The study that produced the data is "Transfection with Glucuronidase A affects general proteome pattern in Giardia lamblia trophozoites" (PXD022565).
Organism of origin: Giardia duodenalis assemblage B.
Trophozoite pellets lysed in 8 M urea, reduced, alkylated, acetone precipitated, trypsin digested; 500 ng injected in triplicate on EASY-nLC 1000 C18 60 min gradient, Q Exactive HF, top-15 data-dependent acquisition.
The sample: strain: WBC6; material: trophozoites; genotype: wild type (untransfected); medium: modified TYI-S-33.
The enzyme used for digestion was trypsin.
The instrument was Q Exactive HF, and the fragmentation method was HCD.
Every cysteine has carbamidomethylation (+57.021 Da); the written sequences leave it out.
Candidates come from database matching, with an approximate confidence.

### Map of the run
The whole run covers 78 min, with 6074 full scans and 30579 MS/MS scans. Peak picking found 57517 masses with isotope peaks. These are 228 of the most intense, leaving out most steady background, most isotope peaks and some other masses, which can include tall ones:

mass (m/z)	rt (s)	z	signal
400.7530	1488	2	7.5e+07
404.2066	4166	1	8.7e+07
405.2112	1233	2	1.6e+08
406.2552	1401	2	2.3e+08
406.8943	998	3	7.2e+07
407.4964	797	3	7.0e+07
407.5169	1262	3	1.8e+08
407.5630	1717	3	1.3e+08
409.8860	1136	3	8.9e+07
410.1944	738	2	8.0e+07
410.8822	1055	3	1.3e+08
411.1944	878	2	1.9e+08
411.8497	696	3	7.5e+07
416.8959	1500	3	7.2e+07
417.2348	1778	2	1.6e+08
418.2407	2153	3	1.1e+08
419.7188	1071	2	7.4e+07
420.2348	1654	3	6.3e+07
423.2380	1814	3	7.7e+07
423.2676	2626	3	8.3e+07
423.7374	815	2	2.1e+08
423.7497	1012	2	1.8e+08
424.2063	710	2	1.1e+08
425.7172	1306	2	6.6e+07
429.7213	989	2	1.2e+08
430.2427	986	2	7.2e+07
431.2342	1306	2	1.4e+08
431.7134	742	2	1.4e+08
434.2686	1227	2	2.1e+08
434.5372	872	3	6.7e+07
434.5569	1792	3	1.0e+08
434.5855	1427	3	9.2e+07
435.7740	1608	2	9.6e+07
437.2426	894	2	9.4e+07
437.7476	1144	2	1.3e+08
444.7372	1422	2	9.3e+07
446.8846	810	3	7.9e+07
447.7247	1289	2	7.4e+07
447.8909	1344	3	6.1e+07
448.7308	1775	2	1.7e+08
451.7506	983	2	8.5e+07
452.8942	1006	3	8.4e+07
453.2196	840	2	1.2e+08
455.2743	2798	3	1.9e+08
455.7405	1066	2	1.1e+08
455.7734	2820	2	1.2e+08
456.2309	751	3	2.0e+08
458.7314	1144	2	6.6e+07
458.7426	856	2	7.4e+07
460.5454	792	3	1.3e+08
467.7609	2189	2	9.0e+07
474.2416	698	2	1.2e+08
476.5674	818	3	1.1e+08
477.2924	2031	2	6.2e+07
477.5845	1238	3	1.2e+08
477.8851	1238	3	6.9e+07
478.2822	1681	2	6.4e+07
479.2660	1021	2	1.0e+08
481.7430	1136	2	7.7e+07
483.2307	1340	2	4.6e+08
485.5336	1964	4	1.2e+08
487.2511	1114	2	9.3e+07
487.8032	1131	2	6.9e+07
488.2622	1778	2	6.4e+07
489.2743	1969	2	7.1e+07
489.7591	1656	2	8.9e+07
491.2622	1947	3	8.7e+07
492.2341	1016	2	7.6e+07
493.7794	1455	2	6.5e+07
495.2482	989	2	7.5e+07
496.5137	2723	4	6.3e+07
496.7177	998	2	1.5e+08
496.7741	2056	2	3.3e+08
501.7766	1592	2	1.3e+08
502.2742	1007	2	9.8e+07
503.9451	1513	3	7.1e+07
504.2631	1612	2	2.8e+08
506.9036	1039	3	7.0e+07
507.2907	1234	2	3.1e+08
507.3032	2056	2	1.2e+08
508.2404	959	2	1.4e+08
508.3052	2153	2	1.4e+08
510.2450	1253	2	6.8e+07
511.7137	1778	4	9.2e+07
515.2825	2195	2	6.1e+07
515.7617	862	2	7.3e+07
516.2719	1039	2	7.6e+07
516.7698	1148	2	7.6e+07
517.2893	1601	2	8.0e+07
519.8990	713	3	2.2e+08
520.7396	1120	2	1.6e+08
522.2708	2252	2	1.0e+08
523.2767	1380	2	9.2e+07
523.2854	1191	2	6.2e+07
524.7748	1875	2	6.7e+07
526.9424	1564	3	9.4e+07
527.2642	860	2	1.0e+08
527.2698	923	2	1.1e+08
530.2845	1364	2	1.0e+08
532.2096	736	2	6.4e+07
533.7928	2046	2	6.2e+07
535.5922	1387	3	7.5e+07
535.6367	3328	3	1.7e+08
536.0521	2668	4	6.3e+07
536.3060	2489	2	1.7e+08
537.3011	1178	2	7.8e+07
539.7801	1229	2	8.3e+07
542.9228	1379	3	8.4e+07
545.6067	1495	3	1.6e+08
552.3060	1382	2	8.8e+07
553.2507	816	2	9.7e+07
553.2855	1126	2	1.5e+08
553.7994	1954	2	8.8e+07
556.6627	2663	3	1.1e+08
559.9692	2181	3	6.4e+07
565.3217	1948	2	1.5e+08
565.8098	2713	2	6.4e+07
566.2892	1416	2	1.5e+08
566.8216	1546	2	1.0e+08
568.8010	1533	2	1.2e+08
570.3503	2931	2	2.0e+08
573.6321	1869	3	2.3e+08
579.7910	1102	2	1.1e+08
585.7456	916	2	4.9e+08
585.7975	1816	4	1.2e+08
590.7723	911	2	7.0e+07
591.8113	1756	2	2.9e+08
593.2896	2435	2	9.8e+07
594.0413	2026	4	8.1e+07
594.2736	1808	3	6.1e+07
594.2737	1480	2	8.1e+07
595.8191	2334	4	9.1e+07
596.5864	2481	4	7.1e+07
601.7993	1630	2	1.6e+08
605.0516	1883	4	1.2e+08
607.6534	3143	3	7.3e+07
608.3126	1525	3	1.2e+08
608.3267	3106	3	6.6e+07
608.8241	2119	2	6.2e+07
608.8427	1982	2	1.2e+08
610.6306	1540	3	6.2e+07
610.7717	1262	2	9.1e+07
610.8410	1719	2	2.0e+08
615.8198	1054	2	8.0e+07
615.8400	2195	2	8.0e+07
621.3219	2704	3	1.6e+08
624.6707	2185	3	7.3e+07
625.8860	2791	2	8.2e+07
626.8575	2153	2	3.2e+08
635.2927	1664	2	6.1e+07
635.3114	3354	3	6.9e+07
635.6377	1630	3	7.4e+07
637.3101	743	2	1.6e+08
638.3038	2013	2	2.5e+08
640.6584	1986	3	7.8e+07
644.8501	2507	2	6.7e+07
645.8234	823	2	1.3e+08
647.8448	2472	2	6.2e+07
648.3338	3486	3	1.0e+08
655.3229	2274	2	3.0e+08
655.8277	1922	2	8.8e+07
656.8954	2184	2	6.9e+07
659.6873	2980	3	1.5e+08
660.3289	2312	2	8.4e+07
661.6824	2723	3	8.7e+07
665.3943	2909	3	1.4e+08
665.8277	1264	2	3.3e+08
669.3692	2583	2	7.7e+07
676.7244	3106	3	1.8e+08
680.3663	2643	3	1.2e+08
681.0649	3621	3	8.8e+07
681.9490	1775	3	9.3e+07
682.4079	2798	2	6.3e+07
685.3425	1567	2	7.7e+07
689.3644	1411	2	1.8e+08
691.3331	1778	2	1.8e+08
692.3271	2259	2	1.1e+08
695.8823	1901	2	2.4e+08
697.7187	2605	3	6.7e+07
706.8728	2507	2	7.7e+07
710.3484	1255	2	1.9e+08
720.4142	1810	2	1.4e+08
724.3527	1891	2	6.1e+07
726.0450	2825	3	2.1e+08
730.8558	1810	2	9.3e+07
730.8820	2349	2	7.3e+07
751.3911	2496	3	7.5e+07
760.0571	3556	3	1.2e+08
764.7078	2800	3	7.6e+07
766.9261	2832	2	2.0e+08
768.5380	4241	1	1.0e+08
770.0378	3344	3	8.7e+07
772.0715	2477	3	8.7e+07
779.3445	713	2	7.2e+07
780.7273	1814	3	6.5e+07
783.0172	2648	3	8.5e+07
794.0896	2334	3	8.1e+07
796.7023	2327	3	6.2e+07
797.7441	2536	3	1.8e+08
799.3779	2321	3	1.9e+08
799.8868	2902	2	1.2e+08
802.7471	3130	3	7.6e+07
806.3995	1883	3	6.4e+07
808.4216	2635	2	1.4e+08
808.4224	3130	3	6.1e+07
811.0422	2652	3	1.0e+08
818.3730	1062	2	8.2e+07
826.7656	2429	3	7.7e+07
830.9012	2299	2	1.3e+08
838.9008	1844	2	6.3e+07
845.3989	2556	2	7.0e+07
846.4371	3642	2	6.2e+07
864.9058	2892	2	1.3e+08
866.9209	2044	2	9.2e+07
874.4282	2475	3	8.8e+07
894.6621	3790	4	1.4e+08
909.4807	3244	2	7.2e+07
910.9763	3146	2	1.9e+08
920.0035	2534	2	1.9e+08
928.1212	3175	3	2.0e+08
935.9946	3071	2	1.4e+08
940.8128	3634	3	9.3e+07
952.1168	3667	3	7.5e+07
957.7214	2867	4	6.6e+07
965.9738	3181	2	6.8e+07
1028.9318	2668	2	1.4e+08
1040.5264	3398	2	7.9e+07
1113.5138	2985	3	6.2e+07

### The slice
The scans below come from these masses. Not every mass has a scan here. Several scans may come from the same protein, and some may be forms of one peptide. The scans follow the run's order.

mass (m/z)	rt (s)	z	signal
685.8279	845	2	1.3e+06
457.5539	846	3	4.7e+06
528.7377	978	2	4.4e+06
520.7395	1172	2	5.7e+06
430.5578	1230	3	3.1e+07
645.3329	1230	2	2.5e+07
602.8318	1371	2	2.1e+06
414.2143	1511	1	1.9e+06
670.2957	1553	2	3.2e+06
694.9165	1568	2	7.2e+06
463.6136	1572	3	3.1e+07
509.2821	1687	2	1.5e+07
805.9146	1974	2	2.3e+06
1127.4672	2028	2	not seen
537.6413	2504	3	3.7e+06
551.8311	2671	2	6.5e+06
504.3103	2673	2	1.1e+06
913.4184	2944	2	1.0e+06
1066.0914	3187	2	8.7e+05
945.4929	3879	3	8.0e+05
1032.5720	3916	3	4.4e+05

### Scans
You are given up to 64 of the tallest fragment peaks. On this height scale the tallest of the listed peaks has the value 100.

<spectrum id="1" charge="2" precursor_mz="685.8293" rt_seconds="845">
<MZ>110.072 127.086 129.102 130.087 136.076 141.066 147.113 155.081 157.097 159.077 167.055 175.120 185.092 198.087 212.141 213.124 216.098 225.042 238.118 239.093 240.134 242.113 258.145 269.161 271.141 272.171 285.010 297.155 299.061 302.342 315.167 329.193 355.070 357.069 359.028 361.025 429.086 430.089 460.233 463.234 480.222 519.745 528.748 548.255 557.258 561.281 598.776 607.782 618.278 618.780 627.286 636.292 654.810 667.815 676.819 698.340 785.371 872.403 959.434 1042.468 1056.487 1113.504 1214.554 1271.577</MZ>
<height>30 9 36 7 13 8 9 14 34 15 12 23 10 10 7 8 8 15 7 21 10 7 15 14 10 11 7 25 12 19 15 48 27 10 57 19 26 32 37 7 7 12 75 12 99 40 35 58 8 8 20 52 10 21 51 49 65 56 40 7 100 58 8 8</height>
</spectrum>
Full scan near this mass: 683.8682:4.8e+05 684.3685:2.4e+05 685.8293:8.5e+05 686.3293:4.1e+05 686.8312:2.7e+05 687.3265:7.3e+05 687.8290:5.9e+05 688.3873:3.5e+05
Plausible peptides:
- VGTGPSSSHTMGPR 99%
Peak labels: immonium H (110.072), GP-CO internal (127.086), a2 (129.102), GT-H2O internal (141.066), GP internal (155.081), b2 (157.097), GT internal (159.077), y1 (175.120), PS internal (185.092), GTG-H2O internal (198.087), GTG internal (216.098), b3-H2O (240.134), GPS internal (242.113), b3 (258.145), y2 (272.171), b4-H2O (297.155), b4 (315.167), y3 (329.193), y4 (460.233), y9^2+ (480.222), y10-H2O^2+ (519.745), y10^2+ (528.748), y11-H2O^2+ (548.255), y11^2+ (557.258), y5 (561.281), b13^2+ (598.776), y12^2+ (607.782), y13-H2O^2+ (627.286), y13^2+ (636.292), p-H2O^2+ (676.819), y6 (698.340), y7 (785.371), y8 (872.403), y9 (959.434), b11 (1042.468), y10 (1056.487), y11 (1113.504), y12 (1214.554), y13 (1271.577)

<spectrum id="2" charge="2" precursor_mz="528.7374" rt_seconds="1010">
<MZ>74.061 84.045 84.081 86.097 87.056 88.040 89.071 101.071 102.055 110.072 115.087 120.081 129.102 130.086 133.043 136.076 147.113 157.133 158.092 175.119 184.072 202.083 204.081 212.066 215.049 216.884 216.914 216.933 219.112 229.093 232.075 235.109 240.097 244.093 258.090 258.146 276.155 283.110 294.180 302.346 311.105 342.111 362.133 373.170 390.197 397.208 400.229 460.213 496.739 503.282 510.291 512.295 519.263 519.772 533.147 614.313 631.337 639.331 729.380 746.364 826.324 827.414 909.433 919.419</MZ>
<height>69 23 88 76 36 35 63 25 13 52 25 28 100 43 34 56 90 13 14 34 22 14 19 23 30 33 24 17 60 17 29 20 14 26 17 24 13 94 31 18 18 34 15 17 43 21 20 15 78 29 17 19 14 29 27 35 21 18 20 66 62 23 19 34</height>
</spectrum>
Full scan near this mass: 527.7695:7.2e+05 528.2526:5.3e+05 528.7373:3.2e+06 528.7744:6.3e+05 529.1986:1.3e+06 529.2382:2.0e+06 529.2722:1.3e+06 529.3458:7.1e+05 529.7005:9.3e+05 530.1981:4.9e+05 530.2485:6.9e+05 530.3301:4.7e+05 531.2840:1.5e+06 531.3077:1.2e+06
Plausible peptides:
- M(ox)YDQLNEK 99%
Peak labels: immonium E-H2O (84.045), immonium K-NH3 (84.081), immonium L/I (86.097), immonium N (87.056), immonium D (88.040), immonium Q (101.071), immonium E (102.055), y1-H2O (129.102), y1-NH3 (130.086), immonium Y (136.076), y1 (147.113), y2-H2O (258.146), y2 (276.155), a2 (283.110), b2 (311.105), b3-CH4SO (362.133), y3-NH3 (373.170), y3 (390.197), p-CH4SO^2+ (496.739), y4 (503.282), y5-NH3 (614.313), y5 (631.337), y6 (746.364), y7 (909.433)

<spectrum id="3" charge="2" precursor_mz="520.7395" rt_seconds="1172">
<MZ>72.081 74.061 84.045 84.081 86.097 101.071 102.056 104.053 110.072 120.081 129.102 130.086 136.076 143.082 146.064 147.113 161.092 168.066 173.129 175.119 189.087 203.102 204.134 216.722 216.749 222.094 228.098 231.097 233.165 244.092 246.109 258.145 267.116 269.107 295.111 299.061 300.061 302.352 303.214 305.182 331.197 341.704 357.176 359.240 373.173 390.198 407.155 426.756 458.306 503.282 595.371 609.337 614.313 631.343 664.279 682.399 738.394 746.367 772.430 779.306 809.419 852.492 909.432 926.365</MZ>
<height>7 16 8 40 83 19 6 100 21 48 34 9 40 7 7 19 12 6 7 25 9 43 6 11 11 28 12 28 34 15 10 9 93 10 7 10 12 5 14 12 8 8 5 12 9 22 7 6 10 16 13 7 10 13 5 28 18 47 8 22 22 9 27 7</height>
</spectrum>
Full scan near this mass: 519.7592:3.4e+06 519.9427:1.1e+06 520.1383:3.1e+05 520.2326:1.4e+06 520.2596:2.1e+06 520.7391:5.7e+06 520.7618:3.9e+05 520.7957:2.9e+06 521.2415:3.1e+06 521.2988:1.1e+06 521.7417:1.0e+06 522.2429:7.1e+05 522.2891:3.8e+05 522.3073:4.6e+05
Relative to scan 2, this peptide measures about 16.00 Da lighter. Recurring here: scan 2's y1, y3, y4, y5, y6 and y7. Moved by the same mass: that scan's b2 to 295.111.
Plausible peptides:
- MYDQLNEK 99%
Peak labels: immonium E-H2O (84.045), immonium K-NH3 (84.081), immonium L/I (86.097), immonium Q (101.071), immonium E (102.056), immonium M (104.053), y1-H2O (129.102), y1-NH3 (130.086), immonium Y (136.076), y1 (147.113), DQ internal (244.092), y2-H2O (258.145), a2 (267.116), b2 (295.111), DQL internal (357.176), y3-NH3 (373.173), y3 (390.198), YDQ internal (407.155), y4 (503.282), y5-NH3 (614.313), y5 (631.343), y6 (746.367), y7 (909.432)

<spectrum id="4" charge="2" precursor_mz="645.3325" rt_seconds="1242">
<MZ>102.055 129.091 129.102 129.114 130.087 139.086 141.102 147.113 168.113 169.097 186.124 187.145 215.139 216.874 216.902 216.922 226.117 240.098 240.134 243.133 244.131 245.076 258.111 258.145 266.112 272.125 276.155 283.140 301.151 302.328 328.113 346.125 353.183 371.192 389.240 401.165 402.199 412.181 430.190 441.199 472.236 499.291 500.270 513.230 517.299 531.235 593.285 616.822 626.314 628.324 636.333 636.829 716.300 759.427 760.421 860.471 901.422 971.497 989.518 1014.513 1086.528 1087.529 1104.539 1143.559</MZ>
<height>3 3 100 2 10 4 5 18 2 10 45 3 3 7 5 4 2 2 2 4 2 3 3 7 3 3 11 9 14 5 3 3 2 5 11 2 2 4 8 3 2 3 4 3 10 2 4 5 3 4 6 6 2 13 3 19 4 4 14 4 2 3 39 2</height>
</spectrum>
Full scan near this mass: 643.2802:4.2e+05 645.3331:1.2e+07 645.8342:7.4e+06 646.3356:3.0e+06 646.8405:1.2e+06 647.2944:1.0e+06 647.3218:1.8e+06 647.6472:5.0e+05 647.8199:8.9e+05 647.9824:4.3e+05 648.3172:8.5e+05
Plausible peptides:
- GKDETIEQLEK 99%
Peak labels: immonium E (102.055), y1-H2O (129.102), y1-NH3 (130.087), y1 (147.113), b2-H2O (168.113), b2-NH3 (169.097), b2 (186.124), TI-CO internal (187.145), TI internal (215.139), EQ-H2O internal (240.098), IE internal (243.133), KD internal (244.131), DE internal (245.076), EQ internal (258.111), y2-H2O (258.145), y2 (276.155), b3-H2O (283.140), b3 (301.151), DET-H2O internal (328.113), DET internal (346.125), IEQ-H2O internal (353.183), IEQ internal (371.192), y3 (389.240), a4 (402.199), b4-H2O (412.181), b4 (430.190), y4-H2O (499.291), y4-NH3 (500.270), b5-H2O (513.230), y4 (517.299), b5 (531.235), y10^2+ (616.822), b6-H2O (626.314), y5-H2O (628.324), p-H2O^2+ (636.333), p-H2O^2+ isotope (636.829), y6 (759.427), y7 (860.471), b8 (901.422), y8-H2O (971.497), y8 (989.518), b9 (1014.513), y9-H2O (1086.528), y9-NH3 (1087.529), y9 (1104.539), b10 (1143.559)

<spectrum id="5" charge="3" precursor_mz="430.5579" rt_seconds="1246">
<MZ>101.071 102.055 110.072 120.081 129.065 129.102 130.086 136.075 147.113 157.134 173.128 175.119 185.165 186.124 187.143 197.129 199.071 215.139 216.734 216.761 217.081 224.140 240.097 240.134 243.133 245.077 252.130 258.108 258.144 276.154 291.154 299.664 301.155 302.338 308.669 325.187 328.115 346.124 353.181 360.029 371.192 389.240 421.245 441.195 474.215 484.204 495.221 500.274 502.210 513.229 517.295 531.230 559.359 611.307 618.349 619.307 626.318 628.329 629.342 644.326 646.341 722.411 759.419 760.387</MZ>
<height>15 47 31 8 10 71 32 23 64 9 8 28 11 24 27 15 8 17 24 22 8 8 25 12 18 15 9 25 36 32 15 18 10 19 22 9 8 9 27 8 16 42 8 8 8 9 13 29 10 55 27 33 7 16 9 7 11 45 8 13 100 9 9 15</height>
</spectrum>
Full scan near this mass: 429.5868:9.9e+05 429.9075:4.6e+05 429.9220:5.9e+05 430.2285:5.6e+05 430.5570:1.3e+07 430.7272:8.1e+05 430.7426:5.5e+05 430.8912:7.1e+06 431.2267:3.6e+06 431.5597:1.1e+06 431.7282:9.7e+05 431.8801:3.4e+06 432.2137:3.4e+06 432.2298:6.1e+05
The same neutral mass as scan 4, in a different charge state and at about the same time. Shared peaks include scan 4's b2, b3, y1, y2, y3, y4 and y6.
Plausible peptides:
- GKDETIEQLEK 99%
Peak labels: immonium Q (101.071), immonium E (102.055), y1-H2O (129.102), y1-NH3 (130.086), y1 (147.113), b2 (186.124), y2-H2O (258.144), y2 (276.154), b3 (301.155), DET-H2O internal (328.115), DET internal (346.124), IEQ-H2O internal (353.181), IEQ internal (371.192), y3 (389.240), y4-NH3 (500.274), b5-H2O (513.229), y4 (517.295), b6-H2O (626.318), y5-H2O (628.329), b6 (644.326), y5 (646.341), y6 (759.419)

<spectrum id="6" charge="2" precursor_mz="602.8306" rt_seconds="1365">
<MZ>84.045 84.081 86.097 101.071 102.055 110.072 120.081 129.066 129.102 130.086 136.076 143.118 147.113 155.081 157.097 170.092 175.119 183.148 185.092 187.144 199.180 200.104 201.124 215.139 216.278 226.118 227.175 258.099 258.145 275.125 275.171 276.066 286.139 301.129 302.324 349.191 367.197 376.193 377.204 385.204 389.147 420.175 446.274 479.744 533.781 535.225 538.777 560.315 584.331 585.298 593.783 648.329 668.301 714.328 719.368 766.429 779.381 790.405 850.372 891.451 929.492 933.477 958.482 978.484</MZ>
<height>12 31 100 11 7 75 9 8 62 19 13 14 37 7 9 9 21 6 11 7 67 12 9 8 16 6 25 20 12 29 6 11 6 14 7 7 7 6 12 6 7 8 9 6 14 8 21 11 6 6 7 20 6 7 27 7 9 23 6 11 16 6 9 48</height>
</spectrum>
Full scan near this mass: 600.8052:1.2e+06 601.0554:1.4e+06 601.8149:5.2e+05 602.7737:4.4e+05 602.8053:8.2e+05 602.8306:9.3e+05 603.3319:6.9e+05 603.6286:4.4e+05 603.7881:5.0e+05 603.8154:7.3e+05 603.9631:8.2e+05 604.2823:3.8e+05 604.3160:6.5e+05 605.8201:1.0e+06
Plausible peptides:
- LLSTAASDTVAR 99%
Peak labels: immonium L/I (86.097), y1 (175.119), a2 (199.180), b2 (227.175), y4 (446.274), y6 (648.329), y7 (719.368), y8 (790.405), y9 (891.451), y10 (978.484)

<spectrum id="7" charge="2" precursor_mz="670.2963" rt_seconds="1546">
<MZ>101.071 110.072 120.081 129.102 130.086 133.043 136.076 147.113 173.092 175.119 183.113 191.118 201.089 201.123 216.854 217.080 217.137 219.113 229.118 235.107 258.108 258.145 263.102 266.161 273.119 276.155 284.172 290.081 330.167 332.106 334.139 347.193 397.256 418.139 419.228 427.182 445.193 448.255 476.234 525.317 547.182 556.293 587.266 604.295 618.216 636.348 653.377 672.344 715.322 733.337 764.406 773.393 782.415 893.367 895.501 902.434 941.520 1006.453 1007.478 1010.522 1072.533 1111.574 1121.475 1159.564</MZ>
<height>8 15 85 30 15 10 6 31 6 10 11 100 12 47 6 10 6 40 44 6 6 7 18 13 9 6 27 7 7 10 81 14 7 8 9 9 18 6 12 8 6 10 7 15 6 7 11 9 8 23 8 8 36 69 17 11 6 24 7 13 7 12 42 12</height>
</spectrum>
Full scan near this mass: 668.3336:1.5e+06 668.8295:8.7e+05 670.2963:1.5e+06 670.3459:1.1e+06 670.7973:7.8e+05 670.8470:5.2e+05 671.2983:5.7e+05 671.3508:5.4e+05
Plausible peptides:
- AFDICEQEAEK 99%
Peak labels: immonium Q (101.071), immonium F (120.081), y1-H2O (129.102), y1-NH3 (130.086), immonium C(cam) (133.043), y1 (147.113), EA-CO internal (173.092), a2 (191.118), EA internal (201.089), b2 (219.113), FD-CO internal (235.107), EQ internal (258.108), y2-H2O (258.145), FD internal (263.102), y2 (276.155), CE internal (290.081), y3-NH3 (330.167), b3 (334.139), y3 (347.193), CEQ internal (418.139), y4 (476.234), CEQE internal (547.182), y5-NH3 (587.266), y5 (604.295), y6-H2O (715.322), y6 (733.337), y7 (893.367), y8 (1006.453), y9 (1121.475)
Likely interfering peptide: LDTDIEQQIHK [z=2] - b2 (229.118), y2 (284.172), y3 (397.256), b4 (445.193), y4 (525.317), y5 (653.377), y6 (782.415), y7 (895.501), y8 (1010.522), y9 (1111.574)

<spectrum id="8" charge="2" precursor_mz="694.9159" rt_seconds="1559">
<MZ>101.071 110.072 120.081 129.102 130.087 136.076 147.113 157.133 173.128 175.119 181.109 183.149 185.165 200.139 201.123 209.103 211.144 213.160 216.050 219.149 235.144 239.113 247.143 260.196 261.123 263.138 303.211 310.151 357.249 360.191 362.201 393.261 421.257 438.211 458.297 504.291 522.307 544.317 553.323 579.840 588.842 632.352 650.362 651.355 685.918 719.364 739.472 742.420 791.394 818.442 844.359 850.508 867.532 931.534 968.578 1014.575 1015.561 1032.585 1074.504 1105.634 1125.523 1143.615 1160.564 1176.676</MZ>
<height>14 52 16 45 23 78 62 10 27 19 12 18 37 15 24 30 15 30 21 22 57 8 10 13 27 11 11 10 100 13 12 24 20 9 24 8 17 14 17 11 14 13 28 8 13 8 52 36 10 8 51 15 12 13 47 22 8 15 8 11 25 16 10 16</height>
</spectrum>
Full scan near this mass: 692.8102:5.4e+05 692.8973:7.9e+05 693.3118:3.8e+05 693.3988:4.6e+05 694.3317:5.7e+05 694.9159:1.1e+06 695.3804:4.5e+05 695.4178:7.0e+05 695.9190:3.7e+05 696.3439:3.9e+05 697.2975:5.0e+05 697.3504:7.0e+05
Plausible peptides:
- IVAHTQPALTPLK 99%
Peak labels: immonium Q (101.071), immonium H (110.072), y1-H2O (129.102), y1-NH3 (130.087), y1 (147.113), AH-CO internal (181.109), PL-CO internal (183.149), a2 (185.165), AH internal (209.103), PL internal (211.144), b2 (213.160), HT internal (239.113), y2 (260.196), AHT internal (310.151), y3 (357.249), a4 (393.261), b4 (421.257), AHTQ internal (438.211), y4 (458.297), b5-H2O (504.291), b5 (522.307), y10-H2O^2+ (544.317), y10^2+ (553.323), y11-H2O^2+ (579.840), y11^2+ (588.842), b6-H2O (632.352), b6 (650.362), p-H2O^2+ (685.918), y7 (739.472), y8-NH3 (850.508), y8 (867.532), b9 (931.534), y9 (968.578), b10-H2O (1014.575), b10-NH3 (1015.561), b10 (1032.585), y10 (1105.634), y11 (1176.676)

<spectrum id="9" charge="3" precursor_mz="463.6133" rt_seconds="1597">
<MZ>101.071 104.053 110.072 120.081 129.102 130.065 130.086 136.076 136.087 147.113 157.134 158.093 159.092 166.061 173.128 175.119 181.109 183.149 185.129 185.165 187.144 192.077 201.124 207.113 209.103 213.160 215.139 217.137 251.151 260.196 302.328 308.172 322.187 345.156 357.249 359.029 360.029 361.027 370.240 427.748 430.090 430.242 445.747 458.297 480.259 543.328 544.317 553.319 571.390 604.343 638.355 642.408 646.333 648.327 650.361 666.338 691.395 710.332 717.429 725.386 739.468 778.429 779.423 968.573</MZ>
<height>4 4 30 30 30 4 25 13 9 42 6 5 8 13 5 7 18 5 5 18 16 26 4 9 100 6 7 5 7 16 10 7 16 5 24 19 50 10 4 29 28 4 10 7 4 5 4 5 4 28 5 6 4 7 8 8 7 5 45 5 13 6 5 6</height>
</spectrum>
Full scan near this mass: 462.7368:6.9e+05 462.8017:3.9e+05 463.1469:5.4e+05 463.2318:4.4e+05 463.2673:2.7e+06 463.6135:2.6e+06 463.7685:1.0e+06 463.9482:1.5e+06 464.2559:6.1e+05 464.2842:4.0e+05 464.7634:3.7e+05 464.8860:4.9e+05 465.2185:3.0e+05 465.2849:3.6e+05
Same neutral mass as scan 8, at another charge. Recurring here: scan 8's b6, y1, y2, y3, y4, y7, y9 and y10^2+.
Plausible peptides:
- IVAHTQPALTPLK 99%
Peak labels: immonium Q (101.071), immonium H (110.072), y1-H2O (129.102), y1-NH3 (130.086), y1 (147.113), a2 (185.165), b2 (213.160), y2 (260.196), VAH internal (308.172), y3 (357.249), y7^2+ (370.240), y4 (458.297), y10-H2O^2+ (544.317), y10^2+ (553.319), y5 (571.390), y6 (642.408), b6 (650.361), y7 (739.468), y9 (968.573)

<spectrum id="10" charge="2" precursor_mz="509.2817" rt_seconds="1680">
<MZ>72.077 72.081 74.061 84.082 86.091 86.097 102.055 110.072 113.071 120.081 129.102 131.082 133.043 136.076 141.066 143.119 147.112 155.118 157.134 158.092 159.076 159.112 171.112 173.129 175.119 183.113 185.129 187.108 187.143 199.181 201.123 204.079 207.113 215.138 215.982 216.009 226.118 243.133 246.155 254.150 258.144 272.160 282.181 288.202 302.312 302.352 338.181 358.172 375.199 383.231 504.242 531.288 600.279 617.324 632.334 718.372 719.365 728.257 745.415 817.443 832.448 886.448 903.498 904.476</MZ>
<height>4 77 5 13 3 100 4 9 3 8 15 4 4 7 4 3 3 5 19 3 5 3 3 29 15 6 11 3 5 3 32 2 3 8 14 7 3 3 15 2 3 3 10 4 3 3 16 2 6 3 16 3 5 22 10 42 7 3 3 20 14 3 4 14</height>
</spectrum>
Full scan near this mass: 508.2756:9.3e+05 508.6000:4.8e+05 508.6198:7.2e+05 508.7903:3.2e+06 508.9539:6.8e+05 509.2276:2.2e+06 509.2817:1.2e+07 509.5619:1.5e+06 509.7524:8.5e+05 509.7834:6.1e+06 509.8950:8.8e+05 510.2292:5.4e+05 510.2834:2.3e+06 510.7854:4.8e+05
Plausible peptides:
- LSVTLEEAR 99%
Peak labels: immonium V (72.081), immonium T (74.061), immonium L/I (86.097), immonium E (102.055), y1-NH3 (158.092), SV-CO internal (159.112), a2 (173.129), y1 (175.119), b2-H2O (183.113), SV internal (187.108), TL-CO internal (187.143), b2 (201.123), TL internal (215.138), LE internal (243.133), y2 (246.155), b3-H2O (282.181), y3-NH3 (358.172), y3 (375.199), b4-H2O (383.231), y4 (504.242), y5 (617.324), y6 (718.372), y7 (817.443), y8 (904.476)

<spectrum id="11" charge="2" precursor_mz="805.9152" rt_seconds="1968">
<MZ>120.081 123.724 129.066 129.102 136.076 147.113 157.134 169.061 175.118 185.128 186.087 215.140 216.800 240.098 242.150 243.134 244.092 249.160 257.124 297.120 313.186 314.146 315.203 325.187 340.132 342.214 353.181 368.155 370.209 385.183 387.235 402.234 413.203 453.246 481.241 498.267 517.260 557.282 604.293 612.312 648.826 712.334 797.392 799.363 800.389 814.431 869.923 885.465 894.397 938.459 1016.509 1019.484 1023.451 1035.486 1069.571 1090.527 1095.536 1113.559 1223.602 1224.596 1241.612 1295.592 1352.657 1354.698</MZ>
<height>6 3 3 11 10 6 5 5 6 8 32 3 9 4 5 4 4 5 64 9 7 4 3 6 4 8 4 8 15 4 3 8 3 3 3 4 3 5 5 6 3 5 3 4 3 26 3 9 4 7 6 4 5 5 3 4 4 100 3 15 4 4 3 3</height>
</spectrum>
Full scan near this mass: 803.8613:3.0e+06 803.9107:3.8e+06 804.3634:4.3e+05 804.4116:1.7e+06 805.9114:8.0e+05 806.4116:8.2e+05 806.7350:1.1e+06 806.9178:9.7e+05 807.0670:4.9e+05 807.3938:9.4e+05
Plausible peptides:
- GQALQPMAPLSDSPAK 99%
Peak labels: y1-H2O (129.102), y1 (147.113), AL-CO internal (157.134), b2-NH3 (169.061), AL internal (185.128), b2 (186.087), b3-NH3 (240.098), LQ internal (242.150), b3 (257.124), QAL internal (313.186), y3 (315.203), a4 (342.214), b4-NH3 (353.181), b4 (370.209), y4 (402.234), PLSD internal (413.203), b5-NH3 (481.241), b5 (498.267), y5 (517.260), y11^2+ (557.282), y6 (604.293), y12-H2O^2+ (612.312), b8 (797.392), y8 (814.431), y9 (885.465), y10 (1016.509), y11 (1113.559), y12-H2O (1223.602), y12-NH3 (1224.596), y12 (1241.612), y13 (1354.698)

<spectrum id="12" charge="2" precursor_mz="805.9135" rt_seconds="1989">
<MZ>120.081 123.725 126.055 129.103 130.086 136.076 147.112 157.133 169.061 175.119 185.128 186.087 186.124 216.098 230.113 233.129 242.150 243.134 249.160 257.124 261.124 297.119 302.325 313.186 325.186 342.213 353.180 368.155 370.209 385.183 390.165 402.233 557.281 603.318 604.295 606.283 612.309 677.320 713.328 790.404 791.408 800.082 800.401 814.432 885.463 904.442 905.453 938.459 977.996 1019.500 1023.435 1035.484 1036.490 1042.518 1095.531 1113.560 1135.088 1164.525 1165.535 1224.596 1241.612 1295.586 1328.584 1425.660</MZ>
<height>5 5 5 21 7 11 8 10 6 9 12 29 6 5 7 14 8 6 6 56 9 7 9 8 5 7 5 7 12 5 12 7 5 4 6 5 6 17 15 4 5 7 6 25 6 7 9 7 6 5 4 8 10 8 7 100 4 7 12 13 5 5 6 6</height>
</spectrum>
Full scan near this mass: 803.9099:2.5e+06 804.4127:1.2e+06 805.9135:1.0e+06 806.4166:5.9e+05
Same precursor as scan 11 and at about the same time. The peaks in common include that scan's y1, y4, y6, y8, y9, y11, y11^2+ and y12.
Plausible peptides:
- GQALQPMAPLSDSPAK 99%
Peak labels: y1-H2O (129.103), y1-NH3 (130.086), y1 (147.112), AL-CO internal (157.133), b2-NH3 (169.061), AL internal (185.128), b2 (186.087), LQ internal (242.150), b3 (257.124), QAL internal (313.186), a4 (342.213), b4-NH3 (353.180), b4 (370.209), y4 (402.233), y11^2+ (557.281), y6 (604.295), y12-H2O^2+ (612.309), y8 (814.432), y9 (885.463), y11-H2O (1095.531), y11 (1113.560), y12-NH3 (1224.596), y12 (1241.612)

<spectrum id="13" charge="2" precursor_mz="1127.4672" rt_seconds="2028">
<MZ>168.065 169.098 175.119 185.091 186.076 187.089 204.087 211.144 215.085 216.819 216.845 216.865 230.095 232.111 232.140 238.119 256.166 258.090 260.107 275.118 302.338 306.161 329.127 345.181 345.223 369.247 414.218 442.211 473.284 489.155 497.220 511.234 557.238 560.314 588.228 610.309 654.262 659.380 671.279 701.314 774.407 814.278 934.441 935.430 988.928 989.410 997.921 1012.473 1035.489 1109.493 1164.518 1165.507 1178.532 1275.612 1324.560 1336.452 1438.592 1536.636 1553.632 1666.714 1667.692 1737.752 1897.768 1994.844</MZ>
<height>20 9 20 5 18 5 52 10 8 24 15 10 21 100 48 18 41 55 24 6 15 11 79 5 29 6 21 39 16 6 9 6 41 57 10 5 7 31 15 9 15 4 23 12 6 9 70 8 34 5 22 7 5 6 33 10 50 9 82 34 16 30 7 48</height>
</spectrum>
Plausible peptides:
- CVPCAIDNCETCDVSQLGR 99%
Peak labels: y1 (175.119), PC-CO internal (230.095), a2 (232.111), y2 (232.140), PC internal (258.090), b2 (260.107), PCA internal (329.127), y3 (345.223), PCAI internal (442.211), y4 (473.284), PCAID internal (557.238), y5 (560.314), b5 (588.228), y6 (659.380), PCAIDN internal (671.279), b6 (701.314), y7 (774.407), y8 (934.441), y17-NH3^2+ (989.410), y17^2+ (997.921), y9 (1035.489), y10 (1164.518), y11 (1324.560), y12 (1438.592), y13 (1553.632), y14 (1666.714), y15 (1737.752), y16 (1897.768), y17 (1994.844)

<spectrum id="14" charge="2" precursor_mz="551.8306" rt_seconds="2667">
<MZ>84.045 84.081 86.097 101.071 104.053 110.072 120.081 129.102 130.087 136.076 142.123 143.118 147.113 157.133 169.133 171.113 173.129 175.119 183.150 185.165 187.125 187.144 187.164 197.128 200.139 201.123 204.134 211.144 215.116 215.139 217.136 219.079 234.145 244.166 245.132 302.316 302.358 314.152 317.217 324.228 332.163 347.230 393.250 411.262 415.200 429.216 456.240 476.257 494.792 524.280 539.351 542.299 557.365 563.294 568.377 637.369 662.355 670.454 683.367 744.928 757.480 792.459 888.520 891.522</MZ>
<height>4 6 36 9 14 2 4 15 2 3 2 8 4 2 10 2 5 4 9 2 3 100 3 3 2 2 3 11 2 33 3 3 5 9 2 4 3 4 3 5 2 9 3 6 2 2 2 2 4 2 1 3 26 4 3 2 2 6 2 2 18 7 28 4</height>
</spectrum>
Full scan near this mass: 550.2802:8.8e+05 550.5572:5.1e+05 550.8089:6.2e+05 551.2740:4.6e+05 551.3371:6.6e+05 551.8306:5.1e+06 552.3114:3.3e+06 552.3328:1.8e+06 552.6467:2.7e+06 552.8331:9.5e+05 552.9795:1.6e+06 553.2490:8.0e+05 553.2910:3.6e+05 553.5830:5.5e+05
Plausible peptides:
- TLMSLPIISK 99%
Peak labels: immonium K-NH3 (84.081), immonium L/I (86.097), immonium M (104.053), y1-H2O (129.102), y1-NH3 (130.087), y1 (147.113), SL-CO internal (173.129), LP-CO internal (183.150), a2 (187.144), b2-H2O (197.128), SL internal (201.123), LP internal (211.144), b2 (215.139), LM-CO internal (217.136), MS internal (219.079), y2 (234.145), LM internal (245.132), LMS-H2O internal (314.152), LPI internal (324.228), LMS internal (332.163), y3 (347.230), SLPI internal (411.262), b4-H2O (415.200), MSLP internal (429.216), y5-H2O (539.351), y5 (557.365), y6 (670.454), y7 (757.480), y8 (888.520)

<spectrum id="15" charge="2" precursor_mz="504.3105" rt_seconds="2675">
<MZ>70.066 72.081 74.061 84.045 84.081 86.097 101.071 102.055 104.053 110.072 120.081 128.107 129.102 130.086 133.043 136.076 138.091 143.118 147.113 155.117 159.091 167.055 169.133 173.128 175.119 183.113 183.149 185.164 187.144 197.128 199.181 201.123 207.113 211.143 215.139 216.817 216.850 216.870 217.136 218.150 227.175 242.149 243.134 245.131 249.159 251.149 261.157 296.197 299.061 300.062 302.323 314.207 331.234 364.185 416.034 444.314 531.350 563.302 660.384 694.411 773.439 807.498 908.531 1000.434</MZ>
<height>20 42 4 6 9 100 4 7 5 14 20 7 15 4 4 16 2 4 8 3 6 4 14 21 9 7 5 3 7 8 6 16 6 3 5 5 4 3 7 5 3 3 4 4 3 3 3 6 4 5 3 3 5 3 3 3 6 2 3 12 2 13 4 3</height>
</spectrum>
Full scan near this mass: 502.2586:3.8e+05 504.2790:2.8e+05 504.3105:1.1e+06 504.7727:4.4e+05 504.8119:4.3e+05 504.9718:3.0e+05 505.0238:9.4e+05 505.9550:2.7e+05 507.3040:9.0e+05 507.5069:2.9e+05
Plausible peptides:
- VTLYSLLAK 99%
Peak labels: immonium V (72.081), immonium T (74.061), immonium K-NH3 (84.081), immonium L/I (86.097), y1-H2O (129.102), y1-NH3 (130.086), immonium Y (136.076), y1 (147.113), a2 (173.128), b2-H2O (183.113), TL-CO internal (187.144), TL-H2O internal (197.128), LL-CO internal (199.181), b2 (201.123), TL internal (215.139), y2 (218.150), LL internal (227.175), b3-H2O (296.197), b3 (314.207), y3 (331.234), LYS internal (364.185), y4 (444.314), y5 (531.350), y6 (694.411), y7 (807.498)

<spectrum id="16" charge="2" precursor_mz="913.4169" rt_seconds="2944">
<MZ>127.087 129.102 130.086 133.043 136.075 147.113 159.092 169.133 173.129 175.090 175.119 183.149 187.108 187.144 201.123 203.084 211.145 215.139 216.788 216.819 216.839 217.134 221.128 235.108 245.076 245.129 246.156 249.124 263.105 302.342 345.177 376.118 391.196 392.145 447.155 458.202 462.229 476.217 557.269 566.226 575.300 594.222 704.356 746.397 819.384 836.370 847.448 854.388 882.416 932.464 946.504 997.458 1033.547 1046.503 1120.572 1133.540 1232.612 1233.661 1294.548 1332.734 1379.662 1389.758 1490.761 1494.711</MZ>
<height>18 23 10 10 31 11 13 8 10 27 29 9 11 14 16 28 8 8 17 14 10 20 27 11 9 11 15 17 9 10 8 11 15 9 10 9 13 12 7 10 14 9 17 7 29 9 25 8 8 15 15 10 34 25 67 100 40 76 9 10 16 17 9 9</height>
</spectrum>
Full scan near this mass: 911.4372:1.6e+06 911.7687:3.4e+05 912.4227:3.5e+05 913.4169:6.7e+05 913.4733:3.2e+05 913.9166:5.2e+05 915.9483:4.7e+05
Plausible peptides:
- AMEDFVSNIDELASER 99%
Peak labels: a2 (175.090), y1 (175.119), b2 (203.084), MED internal (376.118), y3 (391.196), EDF internal (392.145), b4 (447.155), y4 (462.229), a5 (566.226), b5 (594.222), y6 (704.356), y7 (819.384), y8 (932.464), y9 (1046.503), y10 (1133.540), y11 (1232.612), y12 (1379.662), y13 (1494.711)

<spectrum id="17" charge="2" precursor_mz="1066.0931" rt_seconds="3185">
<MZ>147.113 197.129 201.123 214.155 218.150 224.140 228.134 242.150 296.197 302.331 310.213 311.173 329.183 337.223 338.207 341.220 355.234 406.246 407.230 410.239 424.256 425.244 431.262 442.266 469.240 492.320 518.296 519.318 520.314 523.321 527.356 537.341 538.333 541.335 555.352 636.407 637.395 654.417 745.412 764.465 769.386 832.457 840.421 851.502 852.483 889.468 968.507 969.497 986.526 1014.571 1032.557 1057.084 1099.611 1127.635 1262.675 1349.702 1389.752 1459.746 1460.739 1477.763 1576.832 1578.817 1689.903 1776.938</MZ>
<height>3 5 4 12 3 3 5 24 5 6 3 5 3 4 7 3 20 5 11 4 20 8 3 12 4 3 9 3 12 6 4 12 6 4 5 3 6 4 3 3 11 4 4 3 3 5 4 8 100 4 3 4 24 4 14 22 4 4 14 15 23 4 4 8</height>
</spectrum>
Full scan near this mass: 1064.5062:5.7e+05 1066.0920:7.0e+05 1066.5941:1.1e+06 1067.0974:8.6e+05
Plausible peptides:
- QLISIVQSYLPGSNLSNVAK 99%
Peak labels: y1 (147.113), y2-NH3 (201.123), a2 (214.155), y2 (218.150), b2-H2O (224.140), VQ internal (228.134), b2 (242.150), b3-H2O (337.223), b3-NH3 (338.207), IVQ internal (341.220), b3 (355.234), b4-H2O (424.256), b4-NH3 (425.244), y4 (431.262), b4 (442.266), PGSNL internal (469.240), y5 (518.296), a5 (527.356), b5-H2O (537.341), b5 (555.352), b6-H2O (636.407), b6-NH3 (637.395), b6 (654.417), y7 (745.412), b7-H2O (764.465), y8 (832.457), b8-H2O (851.502), b8-NH3 (852.483), y9 (889.468), y10-H2O (968.507), y10-NH3 (969.497), y10 (986.526), b9-H2O (1014.571), p-H2O^2+ (1057.084), y11 (1099.611), b10-H2O (1127.635), y12 (1262.675), y13 (1349.702), y14-H2O (1459.746), y14-NH3 (1460.739), y14 (1477.763), y15 (1576.832), y16 (1689.903), y17 (1776.938)

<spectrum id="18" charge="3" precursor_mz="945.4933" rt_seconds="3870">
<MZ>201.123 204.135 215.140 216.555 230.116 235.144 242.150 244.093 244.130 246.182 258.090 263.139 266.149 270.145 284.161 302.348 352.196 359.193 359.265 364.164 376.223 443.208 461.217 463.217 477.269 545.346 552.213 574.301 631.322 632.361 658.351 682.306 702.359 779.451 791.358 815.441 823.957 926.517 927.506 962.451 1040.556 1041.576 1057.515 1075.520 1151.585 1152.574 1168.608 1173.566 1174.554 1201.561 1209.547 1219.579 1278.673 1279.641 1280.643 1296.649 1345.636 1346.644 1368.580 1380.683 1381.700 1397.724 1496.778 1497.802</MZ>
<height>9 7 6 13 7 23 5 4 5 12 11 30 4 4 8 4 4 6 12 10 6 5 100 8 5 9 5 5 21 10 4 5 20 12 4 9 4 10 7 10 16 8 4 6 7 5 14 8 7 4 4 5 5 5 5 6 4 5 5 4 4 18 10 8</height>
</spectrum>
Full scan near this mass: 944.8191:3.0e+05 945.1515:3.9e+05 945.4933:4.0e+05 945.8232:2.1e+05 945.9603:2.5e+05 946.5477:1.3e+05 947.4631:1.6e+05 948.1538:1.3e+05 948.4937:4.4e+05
Plausible peptides:
- VYLTTEDGTISGVVTQQNFFSWLVK picked at isotope +2 99%
Peak labels: a2 (235.144), SGV internal (244.130), y2 (246.182), b2 (263.139), GTIS internal (359.193), y3 (359.265), b3 (376.223), b4 (477.269), y4 (545.346), y6 (779.451), y7 (926.517), b9-H2O (962.451), y8 (1040.556), b10-H2O (1075.520), y9-NH3 (1151.585), y9 (1168.608), b12-H2O (1219.579), y10-H2O (1278.673), y10-NH3 (1279.641), y10-NH3 isotope (1280.643), y11-NH3 (1380.683), y11 (1397.724), y12 (1496.778)

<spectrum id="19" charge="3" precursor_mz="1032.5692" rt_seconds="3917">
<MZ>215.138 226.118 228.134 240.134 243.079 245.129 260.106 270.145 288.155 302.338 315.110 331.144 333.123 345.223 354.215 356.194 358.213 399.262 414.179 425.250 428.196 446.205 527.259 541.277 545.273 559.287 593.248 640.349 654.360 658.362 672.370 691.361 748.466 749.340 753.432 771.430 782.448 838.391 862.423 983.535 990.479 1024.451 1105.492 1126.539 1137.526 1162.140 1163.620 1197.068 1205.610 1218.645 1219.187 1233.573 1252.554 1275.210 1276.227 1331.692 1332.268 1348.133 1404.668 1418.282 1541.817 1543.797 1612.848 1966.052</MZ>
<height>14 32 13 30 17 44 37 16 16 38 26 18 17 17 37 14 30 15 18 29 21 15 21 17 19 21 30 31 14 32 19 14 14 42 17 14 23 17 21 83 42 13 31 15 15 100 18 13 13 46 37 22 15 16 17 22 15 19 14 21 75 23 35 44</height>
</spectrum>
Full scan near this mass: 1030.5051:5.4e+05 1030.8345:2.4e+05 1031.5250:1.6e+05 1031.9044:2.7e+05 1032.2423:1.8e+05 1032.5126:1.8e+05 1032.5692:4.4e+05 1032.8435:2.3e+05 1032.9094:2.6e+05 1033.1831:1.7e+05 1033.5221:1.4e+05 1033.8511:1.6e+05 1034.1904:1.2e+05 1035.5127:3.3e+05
Plausible peptides:
- VCATLLLPFIPQKAPLILDQLGVSSEDR picked at isotope +2 99%
Peak labels: TL internal (215.138), PQ internal (226.118), PF internal (245.129), b2 (260.106), CAT-H2O internal (315.110), b3 (331.144), CAT internal (333.123), PQK internal (354.215), LPF internal (358.213), ATLL internal (399.262), b4-H2O (414.179), PQKA internal (425.250), CATL internal (446.205), b5-H2O (527.259), b5 (545.273), y5 (593.248), b6-H2O (640.349), b6 (658.362), y7 (749.340), b7-H2O (753.432), b7 (771.430), y8 (862.423), y18^2+ (983.535), y9 (990.479), y10 (1105.492), y21^2+ (1162.140), y23^2+ (1275.210), y12 (1331.692), y14 (1541.817), y15 (1612.848), y18 (1966.052)

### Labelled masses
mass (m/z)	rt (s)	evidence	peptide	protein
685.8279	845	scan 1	VGTGPSSSHTMGPR	L-serine dehydratase (A0A132NWA3)
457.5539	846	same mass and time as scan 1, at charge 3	VGTGPSSSHTMGPR	L-serine dehydratase (A0A132NWA3)
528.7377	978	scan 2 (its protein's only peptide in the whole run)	M(ox)YDQLNEK	Beta giardin (A0A5S9ML07) (rests on one peptide)
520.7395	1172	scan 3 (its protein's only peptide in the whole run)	MYDQLNEK	Beta giardin (A0A5S9ML07) (rests on one peptide)
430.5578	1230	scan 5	GKDETIEQLEK	-
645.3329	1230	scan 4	GKDETIEQLEK	-
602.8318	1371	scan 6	LLSTAASDTVAR	-
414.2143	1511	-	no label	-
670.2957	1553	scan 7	AFDICEQEAEK	-
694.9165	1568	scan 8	IVAHTQPALTPLK	-
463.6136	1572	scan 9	IVAHTQPALTPLK	-
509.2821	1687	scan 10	LSVTLEEAR	-
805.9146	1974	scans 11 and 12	GQALQPMAPLSDSPAK	-
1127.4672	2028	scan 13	CVPCAIDNCETCDVSQLGR	-
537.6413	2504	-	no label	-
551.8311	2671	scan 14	TLMSLPIISK	-
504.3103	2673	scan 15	VTLYSLLAK	L-serine dehydratase (A0A132NWA3)
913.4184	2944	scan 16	AMEDFVSNIDELASER	-
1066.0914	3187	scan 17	QLISIVQSYLPGSNLSNVAK	-
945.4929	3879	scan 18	VYLTTEDGTISGVVTQQNFFSWLVK picked at isotope +2	-
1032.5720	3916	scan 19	VCATLLLPFIPQKAPLILDQLGVSSEDR picked at isotope +2	-

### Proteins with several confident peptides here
- Scans 1 and 15: 2 peptides of L-serine dehydratase (QR46_2030, A0A132NWA3). These scans cover residues 65-78 and 104-112 of its 528 residues.